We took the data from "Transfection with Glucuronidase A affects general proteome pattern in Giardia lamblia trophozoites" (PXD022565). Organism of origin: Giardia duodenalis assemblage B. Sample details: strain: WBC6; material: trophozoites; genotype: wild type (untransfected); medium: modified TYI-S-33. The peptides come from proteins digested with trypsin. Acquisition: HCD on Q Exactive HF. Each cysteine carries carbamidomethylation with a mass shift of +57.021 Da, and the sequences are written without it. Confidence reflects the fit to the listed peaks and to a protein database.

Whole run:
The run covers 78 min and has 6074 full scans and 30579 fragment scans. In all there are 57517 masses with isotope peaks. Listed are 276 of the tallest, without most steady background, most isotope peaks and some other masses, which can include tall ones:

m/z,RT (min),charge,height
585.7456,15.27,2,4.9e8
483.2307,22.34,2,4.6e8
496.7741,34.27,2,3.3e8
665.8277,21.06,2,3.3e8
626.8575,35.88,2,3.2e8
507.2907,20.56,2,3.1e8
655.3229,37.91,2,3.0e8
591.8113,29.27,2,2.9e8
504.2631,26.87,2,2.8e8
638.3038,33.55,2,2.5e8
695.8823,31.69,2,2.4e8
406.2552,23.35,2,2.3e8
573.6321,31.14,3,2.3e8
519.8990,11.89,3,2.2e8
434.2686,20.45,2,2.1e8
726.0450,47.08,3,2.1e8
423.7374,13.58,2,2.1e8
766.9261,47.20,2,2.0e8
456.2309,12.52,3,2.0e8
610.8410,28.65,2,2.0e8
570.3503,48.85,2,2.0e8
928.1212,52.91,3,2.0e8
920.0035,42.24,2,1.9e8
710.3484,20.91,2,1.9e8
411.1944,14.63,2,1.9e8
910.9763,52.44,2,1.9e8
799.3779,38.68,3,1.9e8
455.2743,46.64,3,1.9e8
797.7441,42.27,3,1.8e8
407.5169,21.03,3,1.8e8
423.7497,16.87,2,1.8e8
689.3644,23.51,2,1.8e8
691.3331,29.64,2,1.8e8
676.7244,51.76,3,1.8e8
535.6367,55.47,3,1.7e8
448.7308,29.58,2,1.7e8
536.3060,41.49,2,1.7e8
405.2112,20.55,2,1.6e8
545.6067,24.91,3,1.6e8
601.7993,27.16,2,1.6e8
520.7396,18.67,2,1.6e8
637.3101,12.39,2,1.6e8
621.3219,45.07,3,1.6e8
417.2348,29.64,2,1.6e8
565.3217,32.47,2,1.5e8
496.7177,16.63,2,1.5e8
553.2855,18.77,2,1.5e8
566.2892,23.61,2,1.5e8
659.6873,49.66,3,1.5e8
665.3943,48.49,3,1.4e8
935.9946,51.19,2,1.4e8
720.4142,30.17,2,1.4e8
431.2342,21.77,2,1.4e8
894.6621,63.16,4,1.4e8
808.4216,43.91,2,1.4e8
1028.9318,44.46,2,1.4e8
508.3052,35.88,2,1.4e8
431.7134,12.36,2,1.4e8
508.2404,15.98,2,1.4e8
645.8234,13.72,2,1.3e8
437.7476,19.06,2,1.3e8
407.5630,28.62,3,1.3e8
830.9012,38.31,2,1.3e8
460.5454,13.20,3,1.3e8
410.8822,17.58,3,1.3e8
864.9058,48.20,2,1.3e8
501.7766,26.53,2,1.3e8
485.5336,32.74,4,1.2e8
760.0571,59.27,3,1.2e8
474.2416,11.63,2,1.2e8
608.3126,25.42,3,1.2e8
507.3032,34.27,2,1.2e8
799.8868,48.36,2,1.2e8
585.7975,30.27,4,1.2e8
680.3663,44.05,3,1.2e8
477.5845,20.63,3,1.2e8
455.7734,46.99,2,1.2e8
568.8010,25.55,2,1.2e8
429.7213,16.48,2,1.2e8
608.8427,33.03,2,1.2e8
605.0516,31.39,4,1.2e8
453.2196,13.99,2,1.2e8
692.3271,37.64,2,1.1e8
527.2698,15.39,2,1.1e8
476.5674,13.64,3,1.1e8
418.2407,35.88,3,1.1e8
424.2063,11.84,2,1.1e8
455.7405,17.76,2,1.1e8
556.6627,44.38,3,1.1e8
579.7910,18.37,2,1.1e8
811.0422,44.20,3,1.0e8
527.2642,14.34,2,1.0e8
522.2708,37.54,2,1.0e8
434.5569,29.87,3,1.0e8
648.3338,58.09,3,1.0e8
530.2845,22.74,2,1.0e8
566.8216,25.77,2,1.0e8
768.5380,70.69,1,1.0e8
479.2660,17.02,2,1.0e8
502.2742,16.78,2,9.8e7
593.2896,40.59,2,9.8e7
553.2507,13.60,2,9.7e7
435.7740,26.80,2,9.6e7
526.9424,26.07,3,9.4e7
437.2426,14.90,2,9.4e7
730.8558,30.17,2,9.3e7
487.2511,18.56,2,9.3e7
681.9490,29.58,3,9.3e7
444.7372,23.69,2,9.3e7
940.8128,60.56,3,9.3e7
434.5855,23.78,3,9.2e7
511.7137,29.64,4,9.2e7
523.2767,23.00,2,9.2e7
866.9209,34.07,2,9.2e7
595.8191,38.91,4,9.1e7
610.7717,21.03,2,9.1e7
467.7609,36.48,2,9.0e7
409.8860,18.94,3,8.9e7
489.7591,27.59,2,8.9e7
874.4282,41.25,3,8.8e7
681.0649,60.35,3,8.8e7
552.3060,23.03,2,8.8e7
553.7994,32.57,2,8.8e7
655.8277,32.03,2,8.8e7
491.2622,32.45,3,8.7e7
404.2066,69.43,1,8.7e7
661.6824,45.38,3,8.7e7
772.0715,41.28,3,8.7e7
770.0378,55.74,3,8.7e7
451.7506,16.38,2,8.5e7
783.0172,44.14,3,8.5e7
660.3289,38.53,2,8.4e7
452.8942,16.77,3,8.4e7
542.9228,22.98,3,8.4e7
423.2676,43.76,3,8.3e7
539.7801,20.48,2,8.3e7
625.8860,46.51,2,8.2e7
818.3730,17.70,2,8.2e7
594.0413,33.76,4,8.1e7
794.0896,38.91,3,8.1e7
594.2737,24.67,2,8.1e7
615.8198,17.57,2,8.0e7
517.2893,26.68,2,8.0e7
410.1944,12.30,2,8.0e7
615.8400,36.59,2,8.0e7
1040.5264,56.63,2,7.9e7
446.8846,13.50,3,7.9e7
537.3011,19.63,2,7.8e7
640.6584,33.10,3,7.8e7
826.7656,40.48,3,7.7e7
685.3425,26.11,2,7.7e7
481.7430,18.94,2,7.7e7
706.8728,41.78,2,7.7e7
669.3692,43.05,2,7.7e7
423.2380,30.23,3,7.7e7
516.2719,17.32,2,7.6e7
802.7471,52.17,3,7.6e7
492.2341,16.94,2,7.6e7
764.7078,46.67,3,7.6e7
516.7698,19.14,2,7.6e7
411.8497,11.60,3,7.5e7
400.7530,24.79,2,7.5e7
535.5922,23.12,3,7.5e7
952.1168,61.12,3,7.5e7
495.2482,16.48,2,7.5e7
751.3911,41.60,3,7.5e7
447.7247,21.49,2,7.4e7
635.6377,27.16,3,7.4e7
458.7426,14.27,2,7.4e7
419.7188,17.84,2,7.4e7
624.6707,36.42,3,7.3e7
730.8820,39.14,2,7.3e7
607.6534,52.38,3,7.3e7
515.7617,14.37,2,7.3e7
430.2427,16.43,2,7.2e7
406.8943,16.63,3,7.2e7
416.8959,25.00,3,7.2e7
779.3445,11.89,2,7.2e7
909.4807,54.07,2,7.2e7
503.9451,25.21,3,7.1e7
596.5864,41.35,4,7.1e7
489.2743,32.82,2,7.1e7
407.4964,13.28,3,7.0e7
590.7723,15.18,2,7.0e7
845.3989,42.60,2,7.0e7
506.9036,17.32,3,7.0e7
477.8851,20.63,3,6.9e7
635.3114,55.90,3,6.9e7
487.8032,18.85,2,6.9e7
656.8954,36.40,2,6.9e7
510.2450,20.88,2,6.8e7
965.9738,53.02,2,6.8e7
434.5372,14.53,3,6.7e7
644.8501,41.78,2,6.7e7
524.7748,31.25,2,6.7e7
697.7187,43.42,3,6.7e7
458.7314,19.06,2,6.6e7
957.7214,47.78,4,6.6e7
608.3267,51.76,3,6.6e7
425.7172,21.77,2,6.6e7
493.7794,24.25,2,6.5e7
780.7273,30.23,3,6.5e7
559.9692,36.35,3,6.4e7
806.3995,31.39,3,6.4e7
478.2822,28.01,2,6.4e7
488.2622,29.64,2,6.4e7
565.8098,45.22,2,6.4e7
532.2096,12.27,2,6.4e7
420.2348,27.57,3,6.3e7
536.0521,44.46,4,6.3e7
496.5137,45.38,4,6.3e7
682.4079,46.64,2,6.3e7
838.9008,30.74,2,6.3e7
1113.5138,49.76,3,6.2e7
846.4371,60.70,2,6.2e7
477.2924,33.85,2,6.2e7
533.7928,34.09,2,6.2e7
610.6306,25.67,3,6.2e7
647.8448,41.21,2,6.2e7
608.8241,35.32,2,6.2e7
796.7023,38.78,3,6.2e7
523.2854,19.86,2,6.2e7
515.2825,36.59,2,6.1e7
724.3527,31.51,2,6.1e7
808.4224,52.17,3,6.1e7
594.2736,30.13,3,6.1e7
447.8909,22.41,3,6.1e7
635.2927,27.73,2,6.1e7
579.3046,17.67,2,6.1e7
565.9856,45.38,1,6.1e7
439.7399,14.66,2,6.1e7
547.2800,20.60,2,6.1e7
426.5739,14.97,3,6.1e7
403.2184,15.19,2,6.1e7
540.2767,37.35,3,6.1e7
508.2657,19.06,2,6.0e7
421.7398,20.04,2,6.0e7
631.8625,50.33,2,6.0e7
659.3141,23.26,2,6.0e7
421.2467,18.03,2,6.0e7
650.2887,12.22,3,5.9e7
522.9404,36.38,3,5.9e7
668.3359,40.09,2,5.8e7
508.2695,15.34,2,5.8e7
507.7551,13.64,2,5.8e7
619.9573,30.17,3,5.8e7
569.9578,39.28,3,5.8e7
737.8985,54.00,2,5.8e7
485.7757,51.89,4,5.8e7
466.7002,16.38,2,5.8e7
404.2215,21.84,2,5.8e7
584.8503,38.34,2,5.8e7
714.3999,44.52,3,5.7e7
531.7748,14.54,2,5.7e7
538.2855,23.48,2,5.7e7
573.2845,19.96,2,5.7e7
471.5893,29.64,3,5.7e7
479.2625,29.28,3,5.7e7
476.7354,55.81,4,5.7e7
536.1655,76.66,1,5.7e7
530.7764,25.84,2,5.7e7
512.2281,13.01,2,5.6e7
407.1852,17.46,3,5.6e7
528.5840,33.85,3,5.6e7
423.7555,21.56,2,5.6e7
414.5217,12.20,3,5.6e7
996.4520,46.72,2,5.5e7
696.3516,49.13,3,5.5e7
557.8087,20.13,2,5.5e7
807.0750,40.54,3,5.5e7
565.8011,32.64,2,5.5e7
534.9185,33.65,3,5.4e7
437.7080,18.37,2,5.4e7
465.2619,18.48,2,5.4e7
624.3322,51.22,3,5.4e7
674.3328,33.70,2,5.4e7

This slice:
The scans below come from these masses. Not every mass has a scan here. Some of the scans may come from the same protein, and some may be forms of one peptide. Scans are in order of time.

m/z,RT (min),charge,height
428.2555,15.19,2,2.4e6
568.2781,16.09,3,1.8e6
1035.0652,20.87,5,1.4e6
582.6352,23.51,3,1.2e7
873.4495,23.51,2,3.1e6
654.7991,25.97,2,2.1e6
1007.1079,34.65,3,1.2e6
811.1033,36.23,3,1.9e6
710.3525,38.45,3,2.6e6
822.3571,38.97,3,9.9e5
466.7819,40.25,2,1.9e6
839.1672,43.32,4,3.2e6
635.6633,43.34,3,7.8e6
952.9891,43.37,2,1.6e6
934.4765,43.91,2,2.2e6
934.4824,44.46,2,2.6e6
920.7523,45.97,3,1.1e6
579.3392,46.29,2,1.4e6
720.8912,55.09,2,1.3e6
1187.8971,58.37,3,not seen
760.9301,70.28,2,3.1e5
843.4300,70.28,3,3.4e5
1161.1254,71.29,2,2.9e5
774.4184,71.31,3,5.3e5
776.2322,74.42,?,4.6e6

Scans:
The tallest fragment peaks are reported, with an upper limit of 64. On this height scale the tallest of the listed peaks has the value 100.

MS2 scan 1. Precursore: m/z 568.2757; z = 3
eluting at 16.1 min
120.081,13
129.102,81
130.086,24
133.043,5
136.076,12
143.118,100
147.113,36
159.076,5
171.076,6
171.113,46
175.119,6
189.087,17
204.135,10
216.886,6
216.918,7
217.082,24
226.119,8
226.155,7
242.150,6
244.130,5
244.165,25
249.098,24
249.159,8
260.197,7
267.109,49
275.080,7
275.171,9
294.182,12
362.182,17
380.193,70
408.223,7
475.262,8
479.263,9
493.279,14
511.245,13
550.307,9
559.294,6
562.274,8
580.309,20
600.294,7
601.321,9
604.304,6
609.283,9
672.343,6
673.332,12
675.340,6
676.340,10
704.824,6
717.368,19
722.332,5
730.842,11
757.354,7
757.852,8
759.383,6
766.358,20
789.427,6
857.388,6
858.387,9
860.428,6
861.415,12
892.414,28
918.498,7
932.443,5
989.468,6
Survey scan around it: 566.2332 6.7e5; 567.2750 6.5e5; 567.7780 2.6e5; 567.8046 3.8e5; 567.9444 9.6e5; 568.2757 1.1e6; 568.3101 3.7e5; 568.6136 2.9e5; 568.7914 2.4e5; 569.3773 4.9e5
Fragment matches: 147.113 (y1) | 294.182 (y2) | 408.223 (y3) | 479.263 (y4) | 580.309 (y5) | 717.368 (y6) | 609.283 (y10 2+) | 673.332 (y11 2+) | 730.842 (y12 2+) | 766.358 (y13 2+) | 511.245 (y13 3+) | 171.113 (b2) | 242.150 (b3) | 600.294 (b6) | 857.388 (b8) | 704.824 (b13 2+) | 129.102 (y1-H2O) | 130.086 (y1-NH3) | 722.332 (y12-NH3 2+) | 757.354 (y13-H2O 2+) | 757.852 (y13-NH3 2+) | 143.118 (a2) | 562.274 (prec-NH3 3+) | 120.081 (Imm-F) | 858.387 (b8 isotope)
Call: GLADKDEQQHTANFK via the M+1 peak - very high

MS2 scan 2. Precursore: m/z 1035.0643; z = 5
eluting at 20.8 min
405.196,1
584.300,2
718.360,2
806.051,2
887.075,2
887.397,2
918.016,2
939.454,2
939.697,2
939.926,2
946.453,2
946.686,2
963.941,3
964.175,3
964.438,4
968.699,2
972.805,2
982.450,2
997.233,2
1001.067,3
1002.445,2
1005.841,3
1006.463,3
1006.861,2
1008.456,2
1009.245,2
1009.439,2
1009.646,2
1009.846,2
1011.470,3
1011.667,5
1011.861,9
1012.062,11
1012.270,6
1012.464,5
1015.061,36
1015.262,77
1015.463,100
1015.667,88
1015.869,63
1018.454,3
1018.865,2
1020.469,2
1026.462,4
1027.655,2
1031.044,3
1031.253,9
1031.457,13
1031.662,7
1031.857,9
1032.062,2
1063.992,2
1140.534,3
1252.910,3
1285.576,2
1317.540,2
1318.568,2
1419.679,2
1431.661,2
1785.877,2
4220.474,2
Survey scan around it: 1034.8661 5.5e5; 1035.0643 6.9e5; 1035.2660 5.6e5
Fragment matches: no assignments
Call: unknown

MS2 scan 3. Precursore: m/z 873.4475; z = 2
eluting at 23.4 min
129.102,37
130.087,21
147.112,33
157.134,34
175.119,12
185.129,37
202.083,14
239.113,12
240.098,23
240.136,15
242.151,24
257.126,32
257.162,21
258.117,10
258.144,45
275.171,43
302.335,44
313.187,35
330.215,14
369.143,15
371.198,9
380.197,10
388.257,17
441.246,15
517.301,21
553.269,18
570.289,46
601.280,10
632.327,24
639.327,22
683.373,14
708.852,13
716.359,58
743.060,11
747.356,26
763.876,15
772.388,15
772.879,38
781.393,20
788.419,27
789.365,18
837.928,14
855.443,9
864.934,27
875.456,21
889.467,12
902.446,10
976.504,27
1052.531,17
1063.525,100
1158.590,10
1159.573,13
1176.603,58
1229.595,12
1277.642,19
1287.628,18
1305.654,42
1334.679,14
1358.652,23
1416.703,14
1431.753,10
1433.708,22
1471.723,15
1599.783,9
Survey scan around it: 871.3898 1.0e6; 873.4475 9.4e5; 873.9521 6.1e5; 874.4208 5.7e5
Fragment matches: 147.112 (y1) | 275.171 (y2) | 388.257 (y3) | 517.301 (y4) | 632.327 (y5) | 747.356 (y6) | 875.456 (y7) | 976.504 (y8) | 1063.525 (y9) | 1176.603 (y10) | 1305.654 (y11) | 1433.708 (y12) | 781.393 (y13 2+) | 837.928 (y14 2+) | 185.129 (b2) | 313.187 (b3) | 441.246 (b4) | 570.289 (b5) | 683.373 (b6) | 1229.595 (b11) | 1358.652 (b12) | 1471.723 (b13) | 1599.783 (b14) | 129.102 (y1-H2O) | 130.087 (y1-NH3) | 257.162 (y2-H2O) | 258.144 (y2-NH3) | 1158.590 (y10-H2O) | 1159.573 (y10-NH3) | 1287.628 (y11-H2O) | 1416.703 (y12-NH3) | 708.852 (y12-NH3 2+) | 772.388 (y13-H2O 2+) | 772.879 (y13-NH3 2+) | 553.269 (b5-NH3) | 157.134 (a2) | 864.934 (prec-NH3 2+) | 242.151 (int LQ) | 257.126 (int QQ)
Call: ALQQEISTKDDEIQK - very high

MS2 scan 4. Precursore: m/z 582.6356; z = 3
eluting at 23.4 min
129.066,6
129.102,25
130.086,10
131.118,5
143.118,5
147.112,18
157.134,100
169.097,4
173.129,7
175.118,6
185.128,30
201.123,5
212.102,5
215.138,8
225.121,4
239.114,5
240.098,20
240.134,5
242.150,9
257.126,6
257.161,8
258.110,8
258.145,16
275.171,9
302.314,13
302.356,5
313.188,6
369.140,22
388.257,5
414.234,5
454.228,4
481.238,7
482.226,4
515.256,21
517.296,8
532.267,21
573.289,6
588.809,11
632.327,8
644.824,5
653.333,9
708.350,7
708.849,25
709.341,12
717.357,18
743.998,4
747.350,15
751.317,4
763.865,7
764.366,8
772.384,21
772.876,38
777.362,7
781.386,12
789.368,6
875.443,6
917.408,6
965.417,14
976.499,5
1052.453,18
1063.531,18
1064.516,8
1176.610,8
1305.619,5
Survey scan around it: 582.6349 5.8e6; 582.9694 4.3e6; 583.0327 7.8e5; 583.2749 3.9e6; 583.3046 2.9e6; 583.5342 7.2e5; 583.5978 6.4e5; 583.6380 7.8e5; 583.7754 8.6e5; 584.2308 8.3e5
Same neutral mass as scan 3, at another charge and at about the same time. Shared peaks include that scan's y4, y5, y6, y7, y8, y9, y10 and y13 2+.
Fragment matches: 147.112 (y1) | 275.171 (y2) | 388.257 (y3) | 517.296 (y4) | 632.327 (y5) | 747.350 (y6) | 875.443 (y7) | 976.499 (y8) | 1063.531 (y9) | 532.267 (y9 2+) | 1176.610 (y10) | 588.809 (y10 2+) | 653.333 (y11 2+) | 717.357 (y12 2+) | 781.386 (y13 2+) | 185.128 (b2) | 313.188 (b3) | 129.102 (y1-H2O) | 130.086 (y1-NH3) | 257.161 (y2-H2O) | 258.145 (y2-NH3) | 644.824 (y11-NH3 2+) | 708.350 (y12-H2O 2+) | 708.849 (y12-NH3 2+) | 772.384 (y13-H2O 2+) | 772.876 (y13-NH3 2+) | 157.134 (a2) | 173.129 (int IS-CO) | 201.123 (int IS) | 240.098 (int QE-H2O) | 242.150 (int LQ) | 257.126 (int QQ) | 258.110 (int QE)
Call: ALQQEISTKDDEIQK - very high

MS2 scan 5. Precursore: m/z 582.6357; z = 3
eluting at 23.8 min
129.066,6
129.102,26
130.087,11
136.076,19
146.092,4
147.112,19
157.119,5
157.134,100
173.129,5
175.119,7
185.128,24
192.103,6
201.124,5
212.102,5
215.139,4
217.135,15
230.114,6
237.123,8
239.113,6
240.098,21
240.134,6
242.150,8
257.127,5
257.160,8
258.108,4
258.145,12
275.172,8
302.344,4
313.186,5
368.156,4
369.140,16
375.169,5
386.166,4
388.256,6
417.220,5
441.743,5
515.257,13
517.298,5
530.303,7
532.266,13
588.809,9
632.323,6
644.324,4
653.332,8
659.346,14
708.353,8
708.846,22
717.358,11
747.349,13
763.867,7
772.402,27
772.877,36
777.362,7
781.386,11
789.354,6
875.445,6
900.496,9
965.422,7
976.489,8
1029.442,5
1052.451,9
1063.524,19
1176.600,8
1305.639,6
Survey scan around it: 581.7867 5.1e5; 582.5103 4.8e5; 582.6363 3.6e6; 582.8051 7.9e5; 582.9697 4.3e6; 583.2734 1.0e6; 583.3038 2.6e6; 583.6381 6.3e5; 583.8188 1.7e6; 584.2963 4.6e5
Same precursor as scan 4 and at about the same time. Shared peaks include scan 4's y8, y9, y9 2+, y10, y10 2+, y11 2+, y12 2+ and y13 2+.
Fragment matches: 147.112 (y1) | 275.172 (y2) | 388.256 (y3) | 517.298 (y4) | 632.323 (y5) | 747.349 (y6) | 875.445 (y7) | 976.489 (y8) | 1063.524 (y9) | 532.266 (y9 2+) | 1176.600 (y10) | 588.809 (y10 2+) | 1305.639 (y11) | 653.332 (y11 2+) | 717.358 (y12 2+) | 781.386 (y13 2+) | 185.128 (b2) | 313.186 (b3) | 129.102 (y1-H2O) | 130.087 (y1-NH3) | 257.160 (y2-H2O) | 258.145 (y2-NH3) | 644.324 (y11-H2O 2+) | 708.353 (y12-H2O 2+) | 708.846 (y12-NH3 2+) | 772.877 (y13-NH3 2+) | 157.134 (a2) | 173.129 (int IS-CO) | 201.124 (int IS) | 230.114 (int QE-CO) | 240.098 (int QE-H2O) | 242.150 (int LQ) | 258.108 (int QE) | 368.156 (int QQE-H2O) | 386.166 (int QQE)
Call: ALQQEISTKDDEIQK - very high

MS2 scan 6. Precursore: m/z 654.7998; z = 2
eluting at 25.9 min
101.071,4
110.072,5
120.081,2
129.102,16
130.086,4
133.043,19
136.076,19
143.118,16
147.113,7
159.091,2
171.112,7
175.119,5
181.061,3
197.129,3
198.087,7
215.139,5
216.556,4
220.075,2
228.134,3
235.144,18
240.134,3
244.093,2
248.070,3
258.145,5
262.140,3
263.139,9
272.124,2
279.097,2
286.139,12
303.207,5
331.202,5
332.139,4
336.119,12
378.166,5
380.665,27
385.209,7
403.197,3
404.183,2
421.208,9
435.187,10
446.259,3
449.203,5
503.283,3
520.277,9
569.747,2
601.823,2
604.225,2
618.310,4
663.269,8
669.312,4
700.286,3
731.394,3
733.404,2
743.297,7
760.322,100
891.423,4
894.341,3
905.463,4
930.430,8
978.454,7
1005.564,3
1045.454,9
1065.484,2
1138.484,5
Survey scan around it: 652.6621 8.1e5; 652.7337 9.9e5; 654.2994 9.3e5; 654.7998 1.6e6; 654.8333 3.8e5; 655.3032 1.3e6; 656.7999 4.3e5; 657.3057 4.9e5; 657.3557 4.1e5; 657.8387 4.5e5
Fragment matches: 147.113 (y1) | 262.140 (y2) | 503.283 (y4) | 618.310 (y5) | 731.394 (y6) | 891.423 (y7) | 978.454 (y8) | 1138.484 (y9) | 569.747 (y9 2+) | 171.112 (b2) | 129.102 (y1-H2O) | 130.086 (y1-NH3) | 143.118 (a2) | 101.071 (Imm-Q) | 133.043 (Imm-C(cam))
Call: AVCSCIDQLDK - high
Source protein: Histidyl-tRNA synthetase/ SIR2 family (QR46_3587, A0A132NQZ8)
Apparently also in the isolation window: VYDGIPPCCAR, 2+, precursor 654.30. Ions: 175.119 (y1) | 263.139 (b2) | 378.166 (b3) | 435.187 (b4) | 663.269 (y5) | 760.322 (y6) | 930.430 (y8) | 1045.454 (y9)

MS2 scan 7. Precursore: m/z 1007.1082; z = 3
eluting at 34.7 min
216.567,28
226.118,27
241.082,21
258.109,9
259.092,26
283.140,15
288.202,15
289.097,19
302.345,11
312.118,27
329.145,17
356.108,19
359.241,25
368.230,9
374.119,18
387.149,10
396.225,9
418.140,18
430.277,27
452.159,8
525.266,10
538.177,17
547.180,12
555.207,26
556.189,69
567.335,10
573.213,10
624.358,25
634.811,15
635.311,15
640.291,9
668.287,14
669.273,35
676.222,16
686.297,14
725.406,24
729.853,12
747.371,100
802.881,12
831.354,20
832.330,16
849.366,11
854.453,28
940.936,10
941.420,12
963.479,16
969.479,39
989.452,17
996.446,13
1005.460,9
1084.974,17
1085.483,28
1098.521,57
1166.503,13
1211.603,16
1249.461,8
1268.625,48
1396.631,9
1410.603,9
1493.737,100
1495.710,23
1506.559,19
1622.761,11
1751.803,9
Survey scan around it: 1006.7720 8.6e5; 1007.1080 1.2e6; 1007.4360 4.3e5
Fragment matches: 288.202 (y2) | 359.241 (y3) | 430.277 (y4) | 567.335 (y5) | 624.358 (y6) | 725.406 (y7) | 854.453 (y8) | 969.479 (y9) | 1098.521 (y10) | 1211.603 (y11) | 1268.625 (y12) | 634.811 (y12 2+) | 1493.737 (y14) | 747.371 (y14 2+) | 1622.761 (y15) | 1751.803 (y16) | 940.936 (y17 2+) | 1084.974 (y19 2+) | 1166.503 (y20 2+) | 329.145 (b3) | 573.213 (b5) | 686.297 (b6) | 849.366 (b7) | 802.881 (y15-H2O 2+) | 996.446 (y18-NH3 2+) | 312.118 (b3-NH3) | 555.207 (b5-H2O) | 556.189 (b5-NH3) | 668.287 (b6-H2O) | 669.273 (b6-NH3) | 831.354 (b7-H2O) | 832.330 (b7-NH3) | 1249.461 (b10-NH3) | 1506.559 (b12-H2O) | 226.118 (int PQ) | 241.082 (int EE-H2O) | 258.109 (int QE) | 259.092 (int EE) | 283.140 (int PQG) | 289.097 (int CQ) | 356.108 (int EED-H2O) | 374.119 (int EED) | 387.149 (int QEE) | 396.225 (int PQGL) | 418.140 (int CQE) | 452.159 (int YCQ) | 525.266 (int PQGLE) | 547.180 (int CQEE) | 640.291 (int PQGLED) | 635.311 (y12 2+ isotope) | 1085.483 (y19 2+ isotope)
Call: QAEEDLYCQEEEPQGLEDETGHAALR via the M+2 peak - high

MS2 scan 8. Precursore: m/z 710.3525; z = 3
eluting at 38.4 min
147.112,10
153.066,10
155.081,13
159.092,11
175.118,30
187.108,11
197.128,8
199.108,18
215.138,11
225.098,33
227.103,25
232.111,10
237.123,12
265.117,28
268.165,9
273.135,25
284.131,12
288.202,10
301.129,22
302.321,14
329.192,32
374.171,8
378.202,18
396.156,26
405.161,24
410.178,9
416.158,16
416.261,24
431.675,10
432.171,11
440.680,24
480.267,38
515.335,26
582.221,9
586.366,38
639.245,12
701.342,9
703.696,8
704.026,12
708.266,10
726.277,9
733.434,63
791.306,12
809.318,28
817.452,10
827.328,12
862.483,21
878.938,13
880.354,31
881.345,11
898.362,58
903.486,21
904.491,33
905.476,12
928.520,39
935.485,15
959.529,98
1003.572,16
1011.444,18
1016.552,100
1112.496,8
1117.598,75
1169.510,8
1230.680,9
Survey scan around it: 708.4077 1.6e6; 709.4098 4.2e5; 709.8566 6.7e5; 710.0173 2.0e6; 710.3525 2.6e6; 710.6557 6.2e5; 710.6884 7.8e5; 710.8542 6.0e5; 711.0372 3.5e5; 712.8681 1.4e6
Fragment matches: 175.118 (y1) | 288.202 (y2) | 416.261 (y3) | 515.335 (y4) | 586.366 (y5) | 733.434 (y6) | 862.483 (y7) | 959.529 (y8) | 480.267 (y8 2+) | 1016.552 (y9) | 1117.598 (y10) | 1230.680 (y11) | 225.098 (b2) | 410.178 (b4) | 582.221 (b6) | 639.245 (b7) | 726.277 (b8) | 827.328 (b9) | 898.362 (b10) | 1011.444 (b11) | 1112.496 (b12) | 1169.510 (b13) | 708.266 (b8-H2O) | 809.318 (b9-H2O) | 405.161 (b9-H2O 2+) | 880.354 (b10-H2O) | 881.345 (b10-NH3) | 440.680 (b10-H2O 2+) | 155.081 (int GP) | 197.128 (int LT-H2O) | 199.108 (int PE-CO) | 215.138 (int LT) | 227.103 (int PE) | 374.171 (int PEF)
Call: SHNAGDGSTALTGPEFAVQLR via the M+1 peak - very high

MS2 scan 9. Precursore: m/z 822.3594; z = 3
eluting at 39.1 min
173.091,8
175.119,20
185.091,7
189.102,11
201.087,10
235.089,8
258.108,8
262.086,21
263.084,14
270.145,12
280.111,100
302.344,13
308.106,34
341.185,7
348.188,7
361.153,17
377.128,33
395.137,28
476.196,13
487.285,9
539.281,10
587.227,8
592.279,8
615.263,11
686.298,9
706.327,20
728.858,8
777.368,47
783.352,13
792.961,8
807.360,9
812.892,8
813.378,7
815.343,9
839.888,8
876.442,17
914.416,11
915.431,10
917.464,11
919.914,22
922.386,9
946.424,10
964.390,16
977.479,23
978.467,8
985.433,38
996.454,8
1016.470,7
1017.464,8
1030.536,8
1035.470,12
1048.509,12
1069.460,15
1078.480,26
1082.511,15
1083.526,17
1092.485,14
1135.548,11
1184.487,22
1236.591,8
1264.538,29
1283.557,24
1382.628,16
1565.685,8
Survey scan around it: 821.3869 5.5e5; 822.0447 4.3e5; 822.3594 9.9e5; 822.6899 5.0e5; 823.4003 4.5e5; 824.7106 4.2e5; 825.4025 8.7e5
Fragment matches: 615.263 (y6) | 964.390 (y9) | 1092.485 (y10) | 1264.538 (y12) | 1565.685 (y15) | 783.352 (y15 2+) | 839.888 (y16 2+) | 919.914 (y17 2+) | 985.433 (y18 2+) | 1078.480 (y20 2+) | 308.106 (b2) | 395.137 (b3) | 1069.460 (y20-H2O 2+) | 377.128 (b3-H2O) | 476.196 (b4-H2O) | 280.111 (a2) | 361.153 (int CLS)
Call: CFSVMCLSTIGDKGYECGGHGK via the M+2 peak - high

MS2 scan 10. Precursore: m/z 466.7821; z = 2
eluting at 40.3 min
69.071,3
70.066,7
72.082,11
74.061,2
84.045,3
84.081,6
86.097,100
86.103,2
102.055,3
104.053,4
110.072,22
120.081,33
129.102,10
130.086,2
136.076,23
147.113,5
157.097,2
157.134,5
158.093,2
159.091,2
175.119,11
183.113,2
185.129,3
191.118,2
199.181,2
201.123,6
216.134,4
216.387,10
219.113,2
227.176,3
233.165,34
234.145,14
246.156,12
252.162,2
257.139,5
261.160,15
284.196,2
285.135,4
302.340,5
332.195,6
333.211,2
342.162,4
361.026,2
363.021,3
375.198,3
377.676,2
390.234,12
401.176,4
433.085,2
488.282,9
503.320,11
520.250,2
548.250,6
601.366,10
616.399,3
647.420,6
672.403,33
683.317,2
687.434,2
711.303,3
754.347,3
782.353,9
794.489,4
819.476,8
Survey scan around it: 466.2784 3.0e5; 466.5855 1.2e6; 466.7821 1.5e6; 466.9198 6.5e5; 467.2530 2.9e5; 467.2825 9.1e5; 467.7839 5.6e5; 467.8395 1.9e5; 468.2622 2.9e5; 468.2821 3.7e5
Fragment matches: 175.119 (y1) | 246.156 (y2) | 375.198 (y3) | 488.282 (y4) | 601.366 (y5) | 672.403 (y6) | 819.476 (y7) | 261.160 (b2) | 332.195 (b3) | 158.093 (y1-NH3) | 233.165 (a2) | 157.134 (int AI-CO) | 185.129 (int AI) | 191.118 (int FA-CO) | 199.181 (int IL-CO) | 219.113 (int FA) | 227.176 (int IL) | 84.045 (Imm-E-H2O) | 86.097 (Imm-L/I) | 102.055 (Imm-E) | 120.081 (Imm-F)
Call: IFAILEAR - very high
Source protein: Histidyl-tRNA synthetase/ SIR2 family (QR46_3587, A0A132NQZ8)

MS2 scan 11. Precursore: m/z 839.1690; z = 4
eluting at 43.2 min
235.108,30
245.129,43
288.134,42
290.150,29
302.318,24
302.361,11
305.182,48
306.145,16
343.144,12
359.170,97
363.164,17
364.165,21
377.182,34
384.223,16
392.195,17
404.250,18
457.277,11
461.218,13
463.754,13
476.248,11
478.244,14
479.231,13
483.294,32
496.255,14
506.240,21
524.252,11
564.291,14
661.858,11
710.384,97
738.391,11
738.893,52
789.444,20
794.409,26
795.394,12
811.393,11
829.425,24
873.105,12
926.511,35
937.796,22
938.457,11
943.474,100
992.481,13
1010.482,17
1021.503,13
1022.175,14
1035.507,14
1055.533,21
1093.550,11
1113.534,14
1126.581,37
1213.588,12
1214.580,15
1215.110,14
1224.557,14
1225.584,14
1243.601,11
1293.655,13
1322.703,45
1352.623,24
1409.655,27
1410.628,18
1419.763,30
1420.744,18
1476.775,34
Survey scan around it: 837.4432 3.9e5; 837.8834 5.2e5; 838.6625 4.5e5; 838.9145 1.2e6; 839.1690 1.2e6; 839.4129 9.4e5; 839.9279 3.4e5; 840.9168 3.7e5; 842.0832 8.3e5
Fragment matches: 305.182 (y3) | 404.250 (y4) | 789.444 (y8) | 926.511 (y9) | 463.754 (y9 2+) | 1055.533 (y10) | 1126.581 (y11) | 1322.703 (y13) | 661.858 (y13 2+) | 1419.763 (y14) | 710.384 (y14 2+) | 1476.775 (y15) | 738.893 (y15 2+) | 1010.482 (y20 2+) | 1215.110 (y24 2+) | 829.425 (y25 3+) | 873.105 (y26 3+) | 943.474 (y28 3+) | 992.481 (y29 3+) | 1021.503 (y30 3+) | 290.150 (b3) | 377.182 (b4) | 524.252 (b5) | 1113.534 (b22 2+) | 1213.588 (b24 2+) | 794.409 (y16-NH3 2+) | 359.170 (b4-H2O) | 506.240 (b5-H2O) | 1409.655 (b28-NH3 2+) | 496.255 (a5) | 235.108 (int FS) | 245.129 (int FP) | 288.134 (int AFS-H2O) | 306.145 (int AFS) | 343.144 (int PNM) | 479.231 (int FSFP)
Call: AAFSFPNMGPLKADDNAQGPPVAEHNASLVSAK via the M+2 peak - very high

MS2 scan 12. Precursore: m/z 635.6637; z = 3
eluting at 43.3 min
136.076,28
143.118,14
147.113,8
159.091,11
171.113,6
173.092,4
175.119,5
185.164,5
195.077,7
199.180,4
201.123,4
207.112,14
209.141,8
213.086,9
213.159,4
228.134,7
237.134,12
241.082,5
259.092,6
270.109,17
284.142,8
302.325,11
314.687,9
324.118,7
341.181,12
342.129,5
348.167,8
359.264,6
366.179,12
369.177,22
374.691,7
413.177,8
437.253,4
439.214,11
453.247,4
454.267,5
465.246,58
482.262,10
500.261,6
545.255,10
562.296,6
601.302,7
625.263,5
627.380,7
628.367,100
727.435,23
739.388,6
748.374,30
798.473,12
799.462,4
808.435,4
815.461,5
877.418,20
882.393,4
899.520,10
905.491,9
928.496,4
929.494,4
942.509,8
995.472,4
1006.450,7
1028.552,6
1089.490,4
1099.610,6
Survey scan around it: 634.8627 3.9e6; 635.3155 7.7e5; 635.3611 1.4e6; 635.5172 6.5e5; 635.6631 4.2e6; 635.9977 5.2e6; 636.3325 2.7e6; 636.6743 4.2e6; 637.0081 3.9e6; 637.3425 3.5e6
Fragment matches: 147.113 (y1) | 359.264 (y3) | 628.367 (y6) | 314.687 (y6 2+) | 727.435 (y7) | 798.473 (y8) | 899.520 (y9) | 1028.552 (y10) | 237.134 (b2) | 366.179 (b3) | 465.246 (b4) | 562.296 (b5) | 748.374 (b6) | 374.691 (b6 2+) | 877.418 (b7) | 439.214 (b7 2+) | 1006.450 (b8) | 348.167 (b3-H2O) | 1089.490 (b9-H2O) | 545.255 (b9-H2O 2+) | 209.141 (a2) | 437.253 (a4) | 143.118 (int AV-CO) | 171.113 (int AV) | 173.092 (int TA) | 185.164 (int VL-CO) | 213.159 (int VL) | 241.082 (int EE-H2O) | 259.092 (int EE) | 270.109 (int PGD) | 284.142 (int PW) | 369.177 (int VPGD) | 482.262 (int PGDVL) | 159.091 (Imm-W)
Call: HVEVPWEETAVPGDVLK - very high

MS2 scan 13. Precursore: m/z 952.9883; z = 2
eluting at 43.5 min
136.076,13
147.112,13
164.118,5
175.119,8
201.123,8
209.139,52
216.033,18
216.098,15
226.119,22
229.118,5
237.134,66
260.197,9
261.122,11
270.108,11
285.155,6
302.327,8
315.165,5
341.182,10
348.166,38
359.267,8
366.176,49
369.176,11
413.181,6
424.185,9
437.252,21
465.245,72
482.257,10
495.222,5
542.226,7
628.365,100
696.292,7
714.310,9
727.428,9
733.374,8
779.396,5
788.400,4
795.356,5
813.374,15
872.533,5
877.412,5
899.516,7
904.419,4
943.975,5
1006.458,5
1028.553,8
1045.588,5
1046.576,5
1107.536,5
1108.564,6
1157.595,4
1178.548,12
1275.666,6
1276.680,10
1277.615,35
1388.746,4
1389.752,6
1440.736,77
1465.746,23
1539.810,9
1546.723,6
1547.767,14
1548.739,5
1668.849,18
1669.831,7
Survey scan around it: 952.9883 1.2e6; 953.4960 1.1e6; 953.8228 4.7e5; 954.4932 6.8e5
The same neutral mass as scan 12, at another charge and at about the same time. Recurring here: scan 12's b7, b8, y1, y3, y6, y7, y9 and y10.
Fragment matches: 147.112 (y1) | 260.197 (y2) | 359.267 (y3) | 628.365 (y6) | 727.428 (y7) | 899.516 (y9) | 1028.553 (y10) | 1157.595 (y11) | 1440.736 (y13) | 1539.810 (y14) | 1668.849 (y15) | 237.134 (b2) | 366.176 (b3) | 465.245 (b4) | 877.412 (b7) | 1006.458 (b8) | 1178.548 (b10) | 1277.615 (b11) | 1546.723 (b14) | 348.166 (b3-H2O) | 209.139 (a2) | 437.252 (a4) | 943.975 (prec-H2O 2+) | 201.123 (int VE-CO) | 229.118 (int VE) | 270.108 (int PGD) | 369.176 (int VPGD) | 413.181 (int PWE) | 482.257 (int PGDVL) | 542.226 (int PWEE) | 714.310 (int PWEETA)
Call: HVEVPWEETAVPGDVLK - very high

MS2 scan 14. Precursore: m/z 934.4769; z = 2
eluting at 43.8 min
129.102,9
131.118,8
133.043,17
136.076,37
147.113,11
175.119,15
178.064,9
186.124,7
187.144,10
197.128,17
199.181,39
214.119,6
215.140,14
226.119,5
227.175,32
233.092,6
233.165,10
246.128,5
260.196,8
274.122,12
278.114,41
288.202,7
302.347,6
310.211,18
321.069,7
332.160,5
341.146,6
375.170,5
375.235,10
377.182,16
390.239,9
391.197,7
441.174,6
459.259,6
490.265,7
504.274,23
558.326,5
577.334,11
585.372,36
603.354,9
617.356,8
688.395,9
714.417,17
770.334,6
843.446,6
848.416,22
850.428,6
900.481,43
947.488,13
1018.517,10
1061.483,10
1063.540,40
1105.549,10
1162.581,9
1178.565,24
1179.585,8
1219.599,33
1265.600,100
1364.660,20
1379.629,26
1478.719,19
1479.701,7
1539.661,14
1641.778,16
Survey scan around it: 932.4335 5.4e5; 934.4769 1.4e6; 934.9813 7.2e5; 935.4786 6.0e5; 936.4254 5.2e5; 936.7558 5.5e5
Fragment matches: 175.119 (y1) | 288.202 (y2) | 375.235 (y3) | 585.372 (y5) | 714.417 (y6) | 843.446 (y7) | 900.481 (y8) | 1063.540 (y9) | 1178.565 (y10) | 1265.600 (y11) | 1364.660 (y12) | 1478.719 (y13) | 1641.778 (y14) | 227.175 (b2) | 390.239 (b3) | 603.354 (b5) | 199.181 (a2) | 186.124 (int NV-CO) | 214.119 (int NV) | 278.114 (int YN) | 377.182 (int YNV) | 391.197 (int IYN) | 490.265 (int IYNV) | 136.076 (Imm-Y)
Call: LIYNVSDYGEEPLSLR - very high
Source protein: Histidyl-tRNA synthetase/ SIR2 family (QR46_3587, A0A132NQZ8)

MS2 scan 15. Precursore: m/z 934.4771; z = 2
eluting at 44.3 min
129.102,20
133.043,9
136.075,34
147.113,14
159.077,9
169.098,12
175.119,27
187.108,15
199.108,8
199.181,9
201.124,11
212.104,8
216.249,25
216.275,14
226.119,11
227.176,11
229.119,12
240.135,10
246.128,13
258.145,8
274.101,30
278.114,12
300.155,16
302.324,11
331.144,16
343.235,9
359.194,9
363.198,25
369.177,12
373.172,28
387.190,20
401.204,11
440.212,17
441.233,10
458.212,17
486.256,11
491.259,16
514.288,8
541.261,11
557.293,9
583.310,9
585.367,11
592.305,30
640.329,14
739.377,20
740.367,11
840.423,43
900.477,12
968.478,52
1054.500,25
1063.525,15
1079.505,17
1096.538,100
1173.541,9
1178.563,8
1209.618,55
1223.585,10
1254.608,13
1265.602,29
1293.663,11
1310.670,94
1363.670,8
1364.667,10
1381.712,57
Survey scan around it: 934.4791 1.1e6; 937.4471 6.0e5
The same precursor as scan 14. Recurring here: that scan's b2, y1, y5, y8, y9, y10, y11 and y12.
Fragment matches: 175.119 (y1) | 585.367 (y5) | 900.477 (y8) | 1063.525 (y9) | 1178.563 (y10) | 1265.602 (y11) | 1364.667 (y12) | 227.176 (b2) | 968.478 (b8) | 199.181 (a2) | 136.075 (Imm-Y)
Call: LIYNVSDYGEEPLSLR - high
Source protein: Histidyl-tRNA synthetase/ SIR2 family (QR46_3587, A0A132NQZ8)
Apparently also in the isolation window: VSADLATLQQTFTQSTR, 2+, precursor 933.98. Ions: 187.108 (b2) | 258.145 (b3) | 363.198 (y3) | 373.172 (b4) | 486.256 (b5) | 491.259 (y4) | 557.293 (b6) | 592.305 (y5) | 739.377 (y6) | 840.423 (y7) | 1096.538 (y9) | 1209.618 (y10) | 1310.670 (y11) | 1381.712 (y12)

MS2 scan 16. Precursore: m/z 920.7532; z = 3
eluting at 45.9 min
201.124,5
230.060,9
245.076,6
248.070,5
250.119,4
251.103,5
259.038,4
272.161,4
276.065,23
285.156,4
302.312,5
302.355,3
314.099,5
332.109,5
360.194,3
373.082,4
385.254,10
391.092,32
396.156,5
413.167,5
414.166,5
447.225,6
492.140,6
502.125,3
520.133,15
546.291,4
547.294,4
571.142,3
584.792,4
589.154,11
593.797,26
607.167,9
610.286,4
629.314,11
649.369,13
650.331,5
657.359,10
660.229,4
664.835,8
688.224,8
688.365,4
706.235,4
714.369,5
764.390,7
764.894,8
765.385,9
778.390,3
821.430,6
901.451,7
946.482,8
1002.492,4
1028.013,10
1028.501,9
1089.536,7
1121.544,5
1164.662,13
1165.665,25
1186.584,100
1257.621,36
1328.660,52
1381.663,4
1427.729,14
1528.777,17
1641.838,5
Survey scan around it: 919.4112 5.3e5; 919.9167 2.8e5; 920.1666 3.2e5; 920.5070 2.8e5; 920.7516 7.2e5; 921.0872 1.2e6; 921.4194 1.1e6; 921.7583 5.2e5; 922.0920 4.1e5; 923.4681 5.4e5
Fragment matches: 385.254 (y3) | 649.369 (y5) | 764.390 (y6) | 901.451 (y7) | 1002.492 (y8) | 1089.536 (y9) | 1186.584 (y10) | 593.797 (y10 2+) | 1257.621 (y11) | 629.314 (y11 2+) | 1328.660 (y12) | 664.835 (y12 2+) | 1427.729 (y13) | 714.369 (y13 2+) | 1528.777 (y14) | 764.894 (y14 2+) | 821.430 (y15 2+) | 946.482 (y17 2+) | 1028.013 (y18 2+) | 276.065 (b2) | 391.092 (b3) | 520.133 (b4) | 607.167 (b5) | 706.235 (b6) | 584.792 (y10-H2O 2+) | 373.082 (b3-H2O) | 502.125 (b4-H2O) | 589.154 (b5-H2O) | 688.224 (b6-H2O) | 248.070 (a2) | 492.140 (a4) | 201.124 (int TV) | 245.076 (int DE) | 251.103 (int YS) | 272.161 (int TVA) | 314.099 (int DES-H2O) | 332.109 (int DES) | 396.156 (int YSY-H2O) | 414.166 (int YSY)
Call: CDDESVYSYLTVAAPSTHDTYPLR - very high
Source protein: 4-alpha-glucanotransferase (QR46_2080, A0A132NV09)

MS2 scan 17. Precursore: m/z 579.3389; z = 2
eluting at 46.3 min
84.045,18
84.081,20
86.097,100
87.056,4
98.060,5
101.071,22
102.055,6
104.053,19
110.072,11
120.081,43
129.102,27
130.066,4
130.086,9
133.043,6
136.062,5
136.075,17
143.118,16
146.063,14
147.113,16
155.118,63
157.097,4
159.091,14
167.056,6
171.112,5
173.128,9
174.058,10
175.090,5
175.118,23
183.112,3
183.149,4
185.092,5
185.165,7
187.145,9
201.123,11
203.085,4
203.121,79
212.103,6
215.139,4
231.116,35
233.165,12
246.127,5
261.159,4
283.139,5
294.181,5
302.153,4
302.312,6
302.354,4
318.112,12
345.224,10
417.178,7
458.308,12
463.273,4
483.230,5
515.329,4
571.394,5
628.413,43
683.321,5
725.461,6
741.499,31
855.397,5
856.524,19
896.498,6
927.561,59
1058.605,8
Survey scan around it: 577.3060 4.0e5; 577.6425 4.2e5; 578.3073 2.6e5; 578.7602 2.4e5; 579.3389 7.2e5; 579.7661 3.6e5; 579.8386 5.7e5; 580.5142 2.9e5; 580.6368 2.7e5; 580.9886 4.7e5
Fragment matches: 175.118 (y1) | 345.224 (y3) | 458.308 (y4) | 571.394 (y5) | 628.413 (y6) | 741.499 (y7) | 856.524 (y8) | 927.561 (y9) | 1058.605 (y10) | 231.116 (b2) | 302.153 (b3) | 417.178 (b4) | 203.121 (a2) | 143.118 (int LG-CO) | 171.112 (int LG) | 175.090 (int MA-CO) | 203.085 (int MA) | 318.112 (int MAD) | 86.097 (Imm-L/I) | 104.053 (Imm-M)
Call: VMADLGIIGLR - very high
Source protein: 4-alpha-glucanotransferase (QR46_2080, A0A132NV09)

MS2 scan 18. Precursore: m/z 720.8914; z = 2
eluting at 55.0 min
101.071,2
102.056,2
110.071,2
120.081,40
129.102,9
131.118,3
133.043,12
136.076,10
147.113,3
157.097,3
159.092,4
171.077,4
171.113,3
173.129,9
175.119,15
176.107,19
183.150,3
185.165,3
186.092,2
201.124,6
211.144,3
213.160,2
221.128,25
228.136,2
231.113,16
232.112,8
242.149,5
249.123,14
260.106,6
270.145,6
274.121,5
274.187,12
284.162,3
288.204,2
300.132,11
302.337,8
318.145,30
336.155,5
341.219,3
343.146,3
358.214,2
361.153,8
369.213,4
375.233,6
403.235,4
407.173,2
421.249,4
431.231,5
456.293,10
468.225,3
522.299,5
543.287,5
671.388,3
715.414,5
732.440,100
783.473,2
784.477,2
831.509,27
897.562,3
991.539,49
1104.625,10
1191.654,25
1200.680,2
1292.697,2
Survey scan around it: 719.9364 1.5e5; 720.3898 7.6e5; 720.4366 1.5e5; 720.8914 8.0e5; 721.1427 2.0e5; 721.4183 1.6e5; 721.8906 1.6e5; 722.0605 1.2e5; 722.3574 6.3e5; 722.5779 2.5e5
Fragment matches: 175.119 (y1) | 288.204 (y2) | 375.233 (y3) | 522.299 (y4) | 732.440 (y6) | 831.509 (y7) | 991.539 (y8) | 1104.625 (y9) | 1191.654 (y10) | 1292.697 (y11) | 249.123 (b2) | 336.155 (b3) | 715.414 (y6-NH3) | 231.113 (b2-H2O) | 318.145 (b3-H2O) | 431.231 (b4-H2O) | 221.128 (a2) | 173.129 (int SL-CO) | 183.150 (int PL-CO) | 201.124 (int SL) | 211.144 (int PL) | 232.112 (int CV-CO) | 260.106 (int CV) | 274.121 (int LC) | 343.146 (int SLC-H2O) | 358.214 (int PLF) | 361.153 (int SLC) | 120.081 (Imm-F) | 133.043 (Imm-C(cam))
Call: FTSLCVPLFSLR via the M+1 peak - very high
Source protein: 4-alpha-glucanotransferase (QR46_2080, A0A132NV09)

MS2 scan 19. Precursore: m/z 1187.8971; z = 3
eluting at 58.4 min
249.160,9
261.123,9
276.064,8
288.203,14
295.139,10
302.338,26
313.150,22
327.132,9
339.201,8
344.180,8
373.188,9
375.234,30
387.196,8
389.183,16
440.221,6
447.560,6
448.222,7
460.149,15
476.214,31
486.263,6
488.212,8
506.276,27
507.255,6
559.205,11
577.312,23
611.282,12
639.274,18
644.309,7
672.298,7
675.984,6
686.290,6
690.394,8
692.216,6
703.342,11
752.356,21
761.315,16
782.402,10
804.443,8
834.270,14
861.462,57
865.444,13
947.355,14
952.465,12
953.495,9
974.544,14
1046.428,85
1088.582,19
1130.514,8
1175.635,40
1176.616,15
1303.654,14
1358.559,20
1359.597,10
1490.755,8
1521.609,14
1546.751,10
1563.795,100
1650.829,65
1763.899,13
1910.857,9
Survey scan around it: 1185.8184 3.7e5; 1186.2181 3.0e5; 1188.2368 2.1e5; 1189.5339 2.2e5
Fragment matches: no assignments
Call: unassigned

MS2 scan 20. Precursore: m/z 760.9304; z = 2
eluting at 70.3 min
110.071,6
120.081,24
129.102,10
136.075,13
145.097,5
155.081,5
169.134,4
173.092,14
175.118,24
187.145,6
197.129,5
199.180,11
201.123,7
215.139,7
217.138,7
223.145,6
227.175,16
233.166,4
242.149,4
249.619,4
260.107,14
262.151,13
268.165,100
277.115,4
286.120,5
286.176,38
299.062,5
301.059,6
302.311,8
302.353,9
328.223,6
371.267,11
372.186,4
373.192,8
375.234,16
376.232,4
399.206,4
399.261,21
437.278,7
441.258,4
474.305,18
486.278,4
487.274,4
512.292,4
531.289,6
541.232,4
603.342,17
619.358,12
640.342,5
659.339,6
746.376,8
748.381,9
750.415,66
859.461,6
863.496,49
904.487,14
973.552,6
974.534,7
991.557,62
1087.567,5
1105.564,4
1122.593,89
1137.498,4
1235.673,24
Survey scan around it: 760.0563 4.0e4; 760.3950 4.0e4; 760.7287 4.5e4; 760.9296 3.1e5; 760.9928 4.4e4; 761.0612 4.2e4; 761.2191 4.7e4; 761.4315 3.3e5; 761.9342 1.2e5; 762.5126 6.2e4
Fragment matches: 175.118 (y1) | 262.151 (y2) | 375.234 (y3) | 474.305 (y4) | 603.342 (y5) | 750.415 (y6) | 863.496 (y7) | 991.557 (y8) | 1122.593 (y9) | 1235.673 (y10) | 173.092 (b2) | 286.176 (b3) | 399.261 (b4) | 973.552 (y8-H2O) | 974.534 (y8-NH3) | 487.274 (y8-H2O 2+) | 1105.564 (y9-NH3) | 155.081 (b2-H2O) | 268.165 (b3-H2O) | 512.292 (b5-H2O) | 640.342 (b6-H2O) | 145.097 (a2) | 371.267 (a4) | 187.145 (int TL-CO) | 197.129 (int TL-H2O) | 199.180 (int LL-CO) | 201.123 (int LS) | 215.139 (int TL) | 227.175 (int LL) | 242.149 (int QI) | 260.107 (int MQ) | 328.223 (int TLL) | 373.192 (int LMQ) | 486.278 (int LLMQ) | 120.081 (Imm-F)
Call: ATLLMQIFEVLSR - very high

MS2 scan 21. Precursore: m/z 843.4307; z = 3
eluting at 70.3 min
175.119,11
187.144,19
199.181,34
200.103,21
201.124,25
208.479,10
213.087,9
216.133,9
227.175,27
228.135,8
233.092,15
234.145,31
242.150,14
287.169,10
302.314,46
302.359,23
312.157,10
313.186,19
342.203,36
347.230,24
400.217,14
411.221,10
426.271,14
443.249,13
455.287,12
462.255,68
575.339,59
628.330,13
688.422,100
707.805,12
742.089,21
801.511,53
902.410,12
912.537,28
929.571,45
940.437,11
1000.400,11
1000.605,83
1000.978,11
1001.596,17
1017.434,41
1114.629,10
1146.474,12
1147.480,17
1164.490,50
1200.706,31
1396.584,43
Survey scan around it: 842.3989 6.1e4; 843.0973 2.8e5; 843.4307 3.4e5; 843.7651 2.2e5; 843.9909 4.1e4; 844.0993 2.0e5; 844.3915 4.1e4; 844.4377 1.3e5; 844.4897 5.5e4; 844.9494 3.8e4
Fragment matches: 234.145 (y2) | 347.230 (y3) | 462.255 (y4) | 575.339 (y5) | 688.422 (y6) | 801.511 (y7) | 929.571 (y8) | 1000.605 (y9) | 1200.706 (y11) | 227.175 (b2) | 342.203 (b3) | 443.249 (b4) | 628.330 (b6) | 902.410 (b8) | 1017.434 (b9) | 1164.490 (b10) | 216.133 (y2-H2O) | 912.537 (y8-NH3) | 1000.400 (b9-NH3) | 1146.474 (b10-H2O) | 1147.480 (b10-NH3) | 1396.584 (b12-H2O) | 199.181 (a2) | 200.103 (int AQ) | 201.124 (int SL) | 242.150 (int QI) | 313.186 (int LAQ) | 400.217 (int SLAQ) | 426.271 (int LAQI) | 455.287 (int ILID)
Call: LLDTGQCNDFYSLAQILIDLSK via the M+1 peak - very high

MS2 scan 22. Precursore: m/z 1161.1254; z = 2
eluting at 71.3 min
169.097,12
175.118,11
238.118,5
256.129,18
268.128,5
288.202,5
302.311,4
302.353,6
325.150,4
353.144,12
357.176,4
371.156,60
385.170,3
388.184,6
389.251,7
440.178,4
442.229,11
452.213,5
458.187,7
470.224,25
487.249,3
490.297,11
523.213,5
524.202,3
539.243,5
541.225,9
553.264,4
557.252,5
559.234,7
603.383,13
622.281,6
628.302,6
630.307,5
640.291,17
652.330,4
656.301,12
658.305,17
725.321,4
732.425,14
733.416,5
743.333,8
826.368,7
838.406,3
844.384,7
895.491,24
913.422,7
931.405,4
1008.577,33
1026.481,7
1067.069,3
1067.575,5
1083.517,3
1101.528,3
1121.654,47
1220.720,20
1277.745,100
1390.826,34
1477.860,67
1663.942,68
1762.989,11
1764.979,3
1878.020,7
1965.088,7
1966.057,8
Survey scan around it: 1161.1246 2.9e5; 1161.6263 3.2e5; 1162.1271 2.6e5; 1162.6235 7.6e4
Fragment matches: 175.118 (y1) | 288.202 (y2) | 389.251 (y3) | 490.297 (y4) | 603.383 (y5) | 732.425 (y6) | 895.491 (y7) | 1008.577 (y8) | 1121.654 (y9) | 1220.720 (y10) | 1277.745 (y11) | 1390.826 (y12) | 1477.860 (y13) | 1663.942 (y14) | 1762.989 (y15) | 1878.020 (y16) | 1965.088 (y17) | 1067.069 (y19 2+) | 357.176 (b4) | 559.234 (b6) | 658.305 (b7) | 844.384 (b8) | 931.405 (b9) | 1101.528 (b11) | 268.128 (b3-H2O) | 541.225 (b6-H2O) | 640.291 (b7-H2O) | 826.368 (b8-H2O) | 1026.481 (b10-H2O) | 1083.517 (b11-H2O) | 630.307 (a7) | 169.097 (int PA) | 238.118 (int SPA-H2O) | 256.129 (int SPA) | 371.156 (int PASD) | 470.224 (int PASDV) | 656.301 (int PASDVW) | 1067.575 (y19 2+ isotope)
Call: TSPASDVWSLGVILYELTTLR - very high

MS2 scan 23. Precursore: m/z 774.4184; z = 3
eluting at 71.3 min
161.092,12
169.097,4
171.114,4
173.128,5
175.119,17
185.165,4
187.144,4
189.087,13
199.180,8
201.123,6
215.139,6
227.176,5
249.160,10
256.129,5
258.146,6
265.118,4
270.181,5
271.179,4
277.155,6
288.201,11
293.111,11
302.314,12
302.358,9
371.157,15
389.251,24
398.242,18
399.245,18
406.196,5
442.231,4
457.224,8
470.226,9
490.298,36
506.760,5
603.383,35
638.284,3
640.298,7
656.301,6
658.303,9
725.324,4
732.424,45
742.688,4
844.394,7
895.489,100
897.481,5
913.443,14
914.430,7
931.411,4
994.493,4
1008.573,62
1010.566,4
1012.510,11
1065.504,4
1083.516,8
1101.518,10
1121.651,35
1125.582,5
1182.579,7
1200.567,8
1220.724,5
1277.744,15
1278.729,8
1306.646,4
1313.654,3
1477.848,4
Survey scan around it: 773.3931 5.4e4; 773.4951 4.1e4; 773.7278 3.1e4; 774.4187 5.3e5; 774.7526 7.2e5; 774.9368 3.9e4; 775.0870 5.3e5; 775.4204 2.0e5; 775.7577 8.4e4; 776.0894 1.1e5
Same neutral mass as scan 22, in a different charge state and at about the same time. Recurring here: scan 22's y5, y6, y7, y8, y9, y10, y11 and y13.
Fragment matches: 175.119 (y1) | 288.201 (y2) | 389.251 (y3) | 490.298 (y4) | 603.383 (y5) | 732.424 (y6) | 895.489 (y7) | 1008.573 (y8) | 1121.651 (y9) | 1220.724 (y10) | 1277.744 (y11) | 1477.848 (y13) | 189.087 (b2) | 658.303 (b7) | 931.411 (b9) | 1101.518 (b11) | 271.179 (y2-NH3) | 640.298 (b7-H2O) | 1083.516 (b11-H2O) | 1182.579 (b12-H2O) | 161.092 (a2) | 258.146 (a3) | 169.097 (int PA) | 171.114 (int LG) | 173.128 (int SL-CO) | 187.144 (int LT-CO) | 199.180 (int IL-CO) | 201.123 (int SL) | 215.139 (int LT) | 227.176 (int IL) | 249.160 (int LY-CO) | 256.129 (int SPA) | 265.118 (int YE-CO) | 270.181 (int LGV) | 277.155 (int LY) | 293.111 (int YE) | 371.157 (int PASD) | 406.196 (int LYE) | 470.226 (int PASDV) | 656.301 (int PASDVW)
Call: TSPASDVWSLGVILYELTTLR - very high

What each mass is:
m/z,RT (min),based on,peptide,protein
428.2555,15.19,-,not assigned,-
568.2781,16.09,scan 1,GLADKDEQQHTANFK via the M+1 peak,-
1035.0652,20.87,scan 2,not assigned,-
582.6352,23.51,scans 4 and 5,ALQQEISTKDDEIQK,-
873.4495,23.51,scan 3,ALQQEISTKDDEIQK,-
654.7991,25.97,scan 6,AVCSCIDQLDK,Histidyl-tRNA synthetase/ SIR2 family (A0A132NQZ8)
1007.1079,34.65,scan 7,QAEEDLYCQEEEPQGLEDETGHAALR via the M+2 peak,-
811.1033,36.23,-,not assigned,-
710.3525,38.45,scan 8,SHNAGDGSTALTGPEFAVQLR via the M+1 peak,-
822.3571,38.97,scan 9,CFSVMCLSTIGDKGYECGGHGK via the M+2 peak,-
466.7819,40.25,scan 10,IFAILEAR,Histidyl-tRNA synthetase/ SIR2 family (A0A132NQZ8)
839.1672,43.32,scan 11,AAFSFPNMGPLKADDNAQGPPVAEHNASLVSAK via the M+2 peak,-
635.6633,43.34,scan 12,HVEVPWEETAVPGDVLK,-
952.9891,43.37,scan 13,HVEVPWEETAVPGDVLK,-
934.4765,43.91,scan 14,LIYNVSDYGEEPLSLR,Histidyl-tRNA synthetase/ SIR2 family (A0A132NQZ8)
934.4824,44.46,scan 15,LIYNVSDYGEEPLSLR,Histidyl-tRNA synthetase/ SIR2 family (A0A132NQZ8)
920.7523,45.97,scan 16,CDDESVYSYLTVAAPSTHDTYPLR,4-alpha-glucanotransferase (A0A132NV09)
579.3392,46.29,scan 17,VMADLGIIGLR,4-alpha-glucanotransferase (A0A132NV09)
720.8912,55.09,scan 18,FTSLCVPLFSLR via the M+1 peak,4-alpha-glucanotransferase (A0A132NV09)
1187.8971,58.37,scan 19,not assigned,-
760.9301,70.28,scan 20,ATLLMQIFEVLSR,-
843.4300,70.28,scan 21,LLDTGQCNDFYSLAQILIDLSK via the M+1 peak,-
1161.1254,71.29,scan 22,TSPASDVWSLGVILYELTTLR,-
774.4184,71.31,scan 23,TSPASDVWSLGVILYELTTLR,-
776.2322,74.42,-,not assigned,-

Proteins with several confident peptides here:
- Scans 6, 10, 14 and 15: 3 peptides of Histidyl-tRNA synthetase/ SIR2 family (QR46_3587, A0A132NQZ8). These scans cover residues 501-516, 626-636 and 801-808 of its 975 residues.
- Scans 16, 17 and 18: 3 peptides of 4-alpha-glucanotransferase (QR46_2080, A0A132NV09). These scans cover residues 454-465, 1053-1063 and 1079-1102 of its 1221 residues.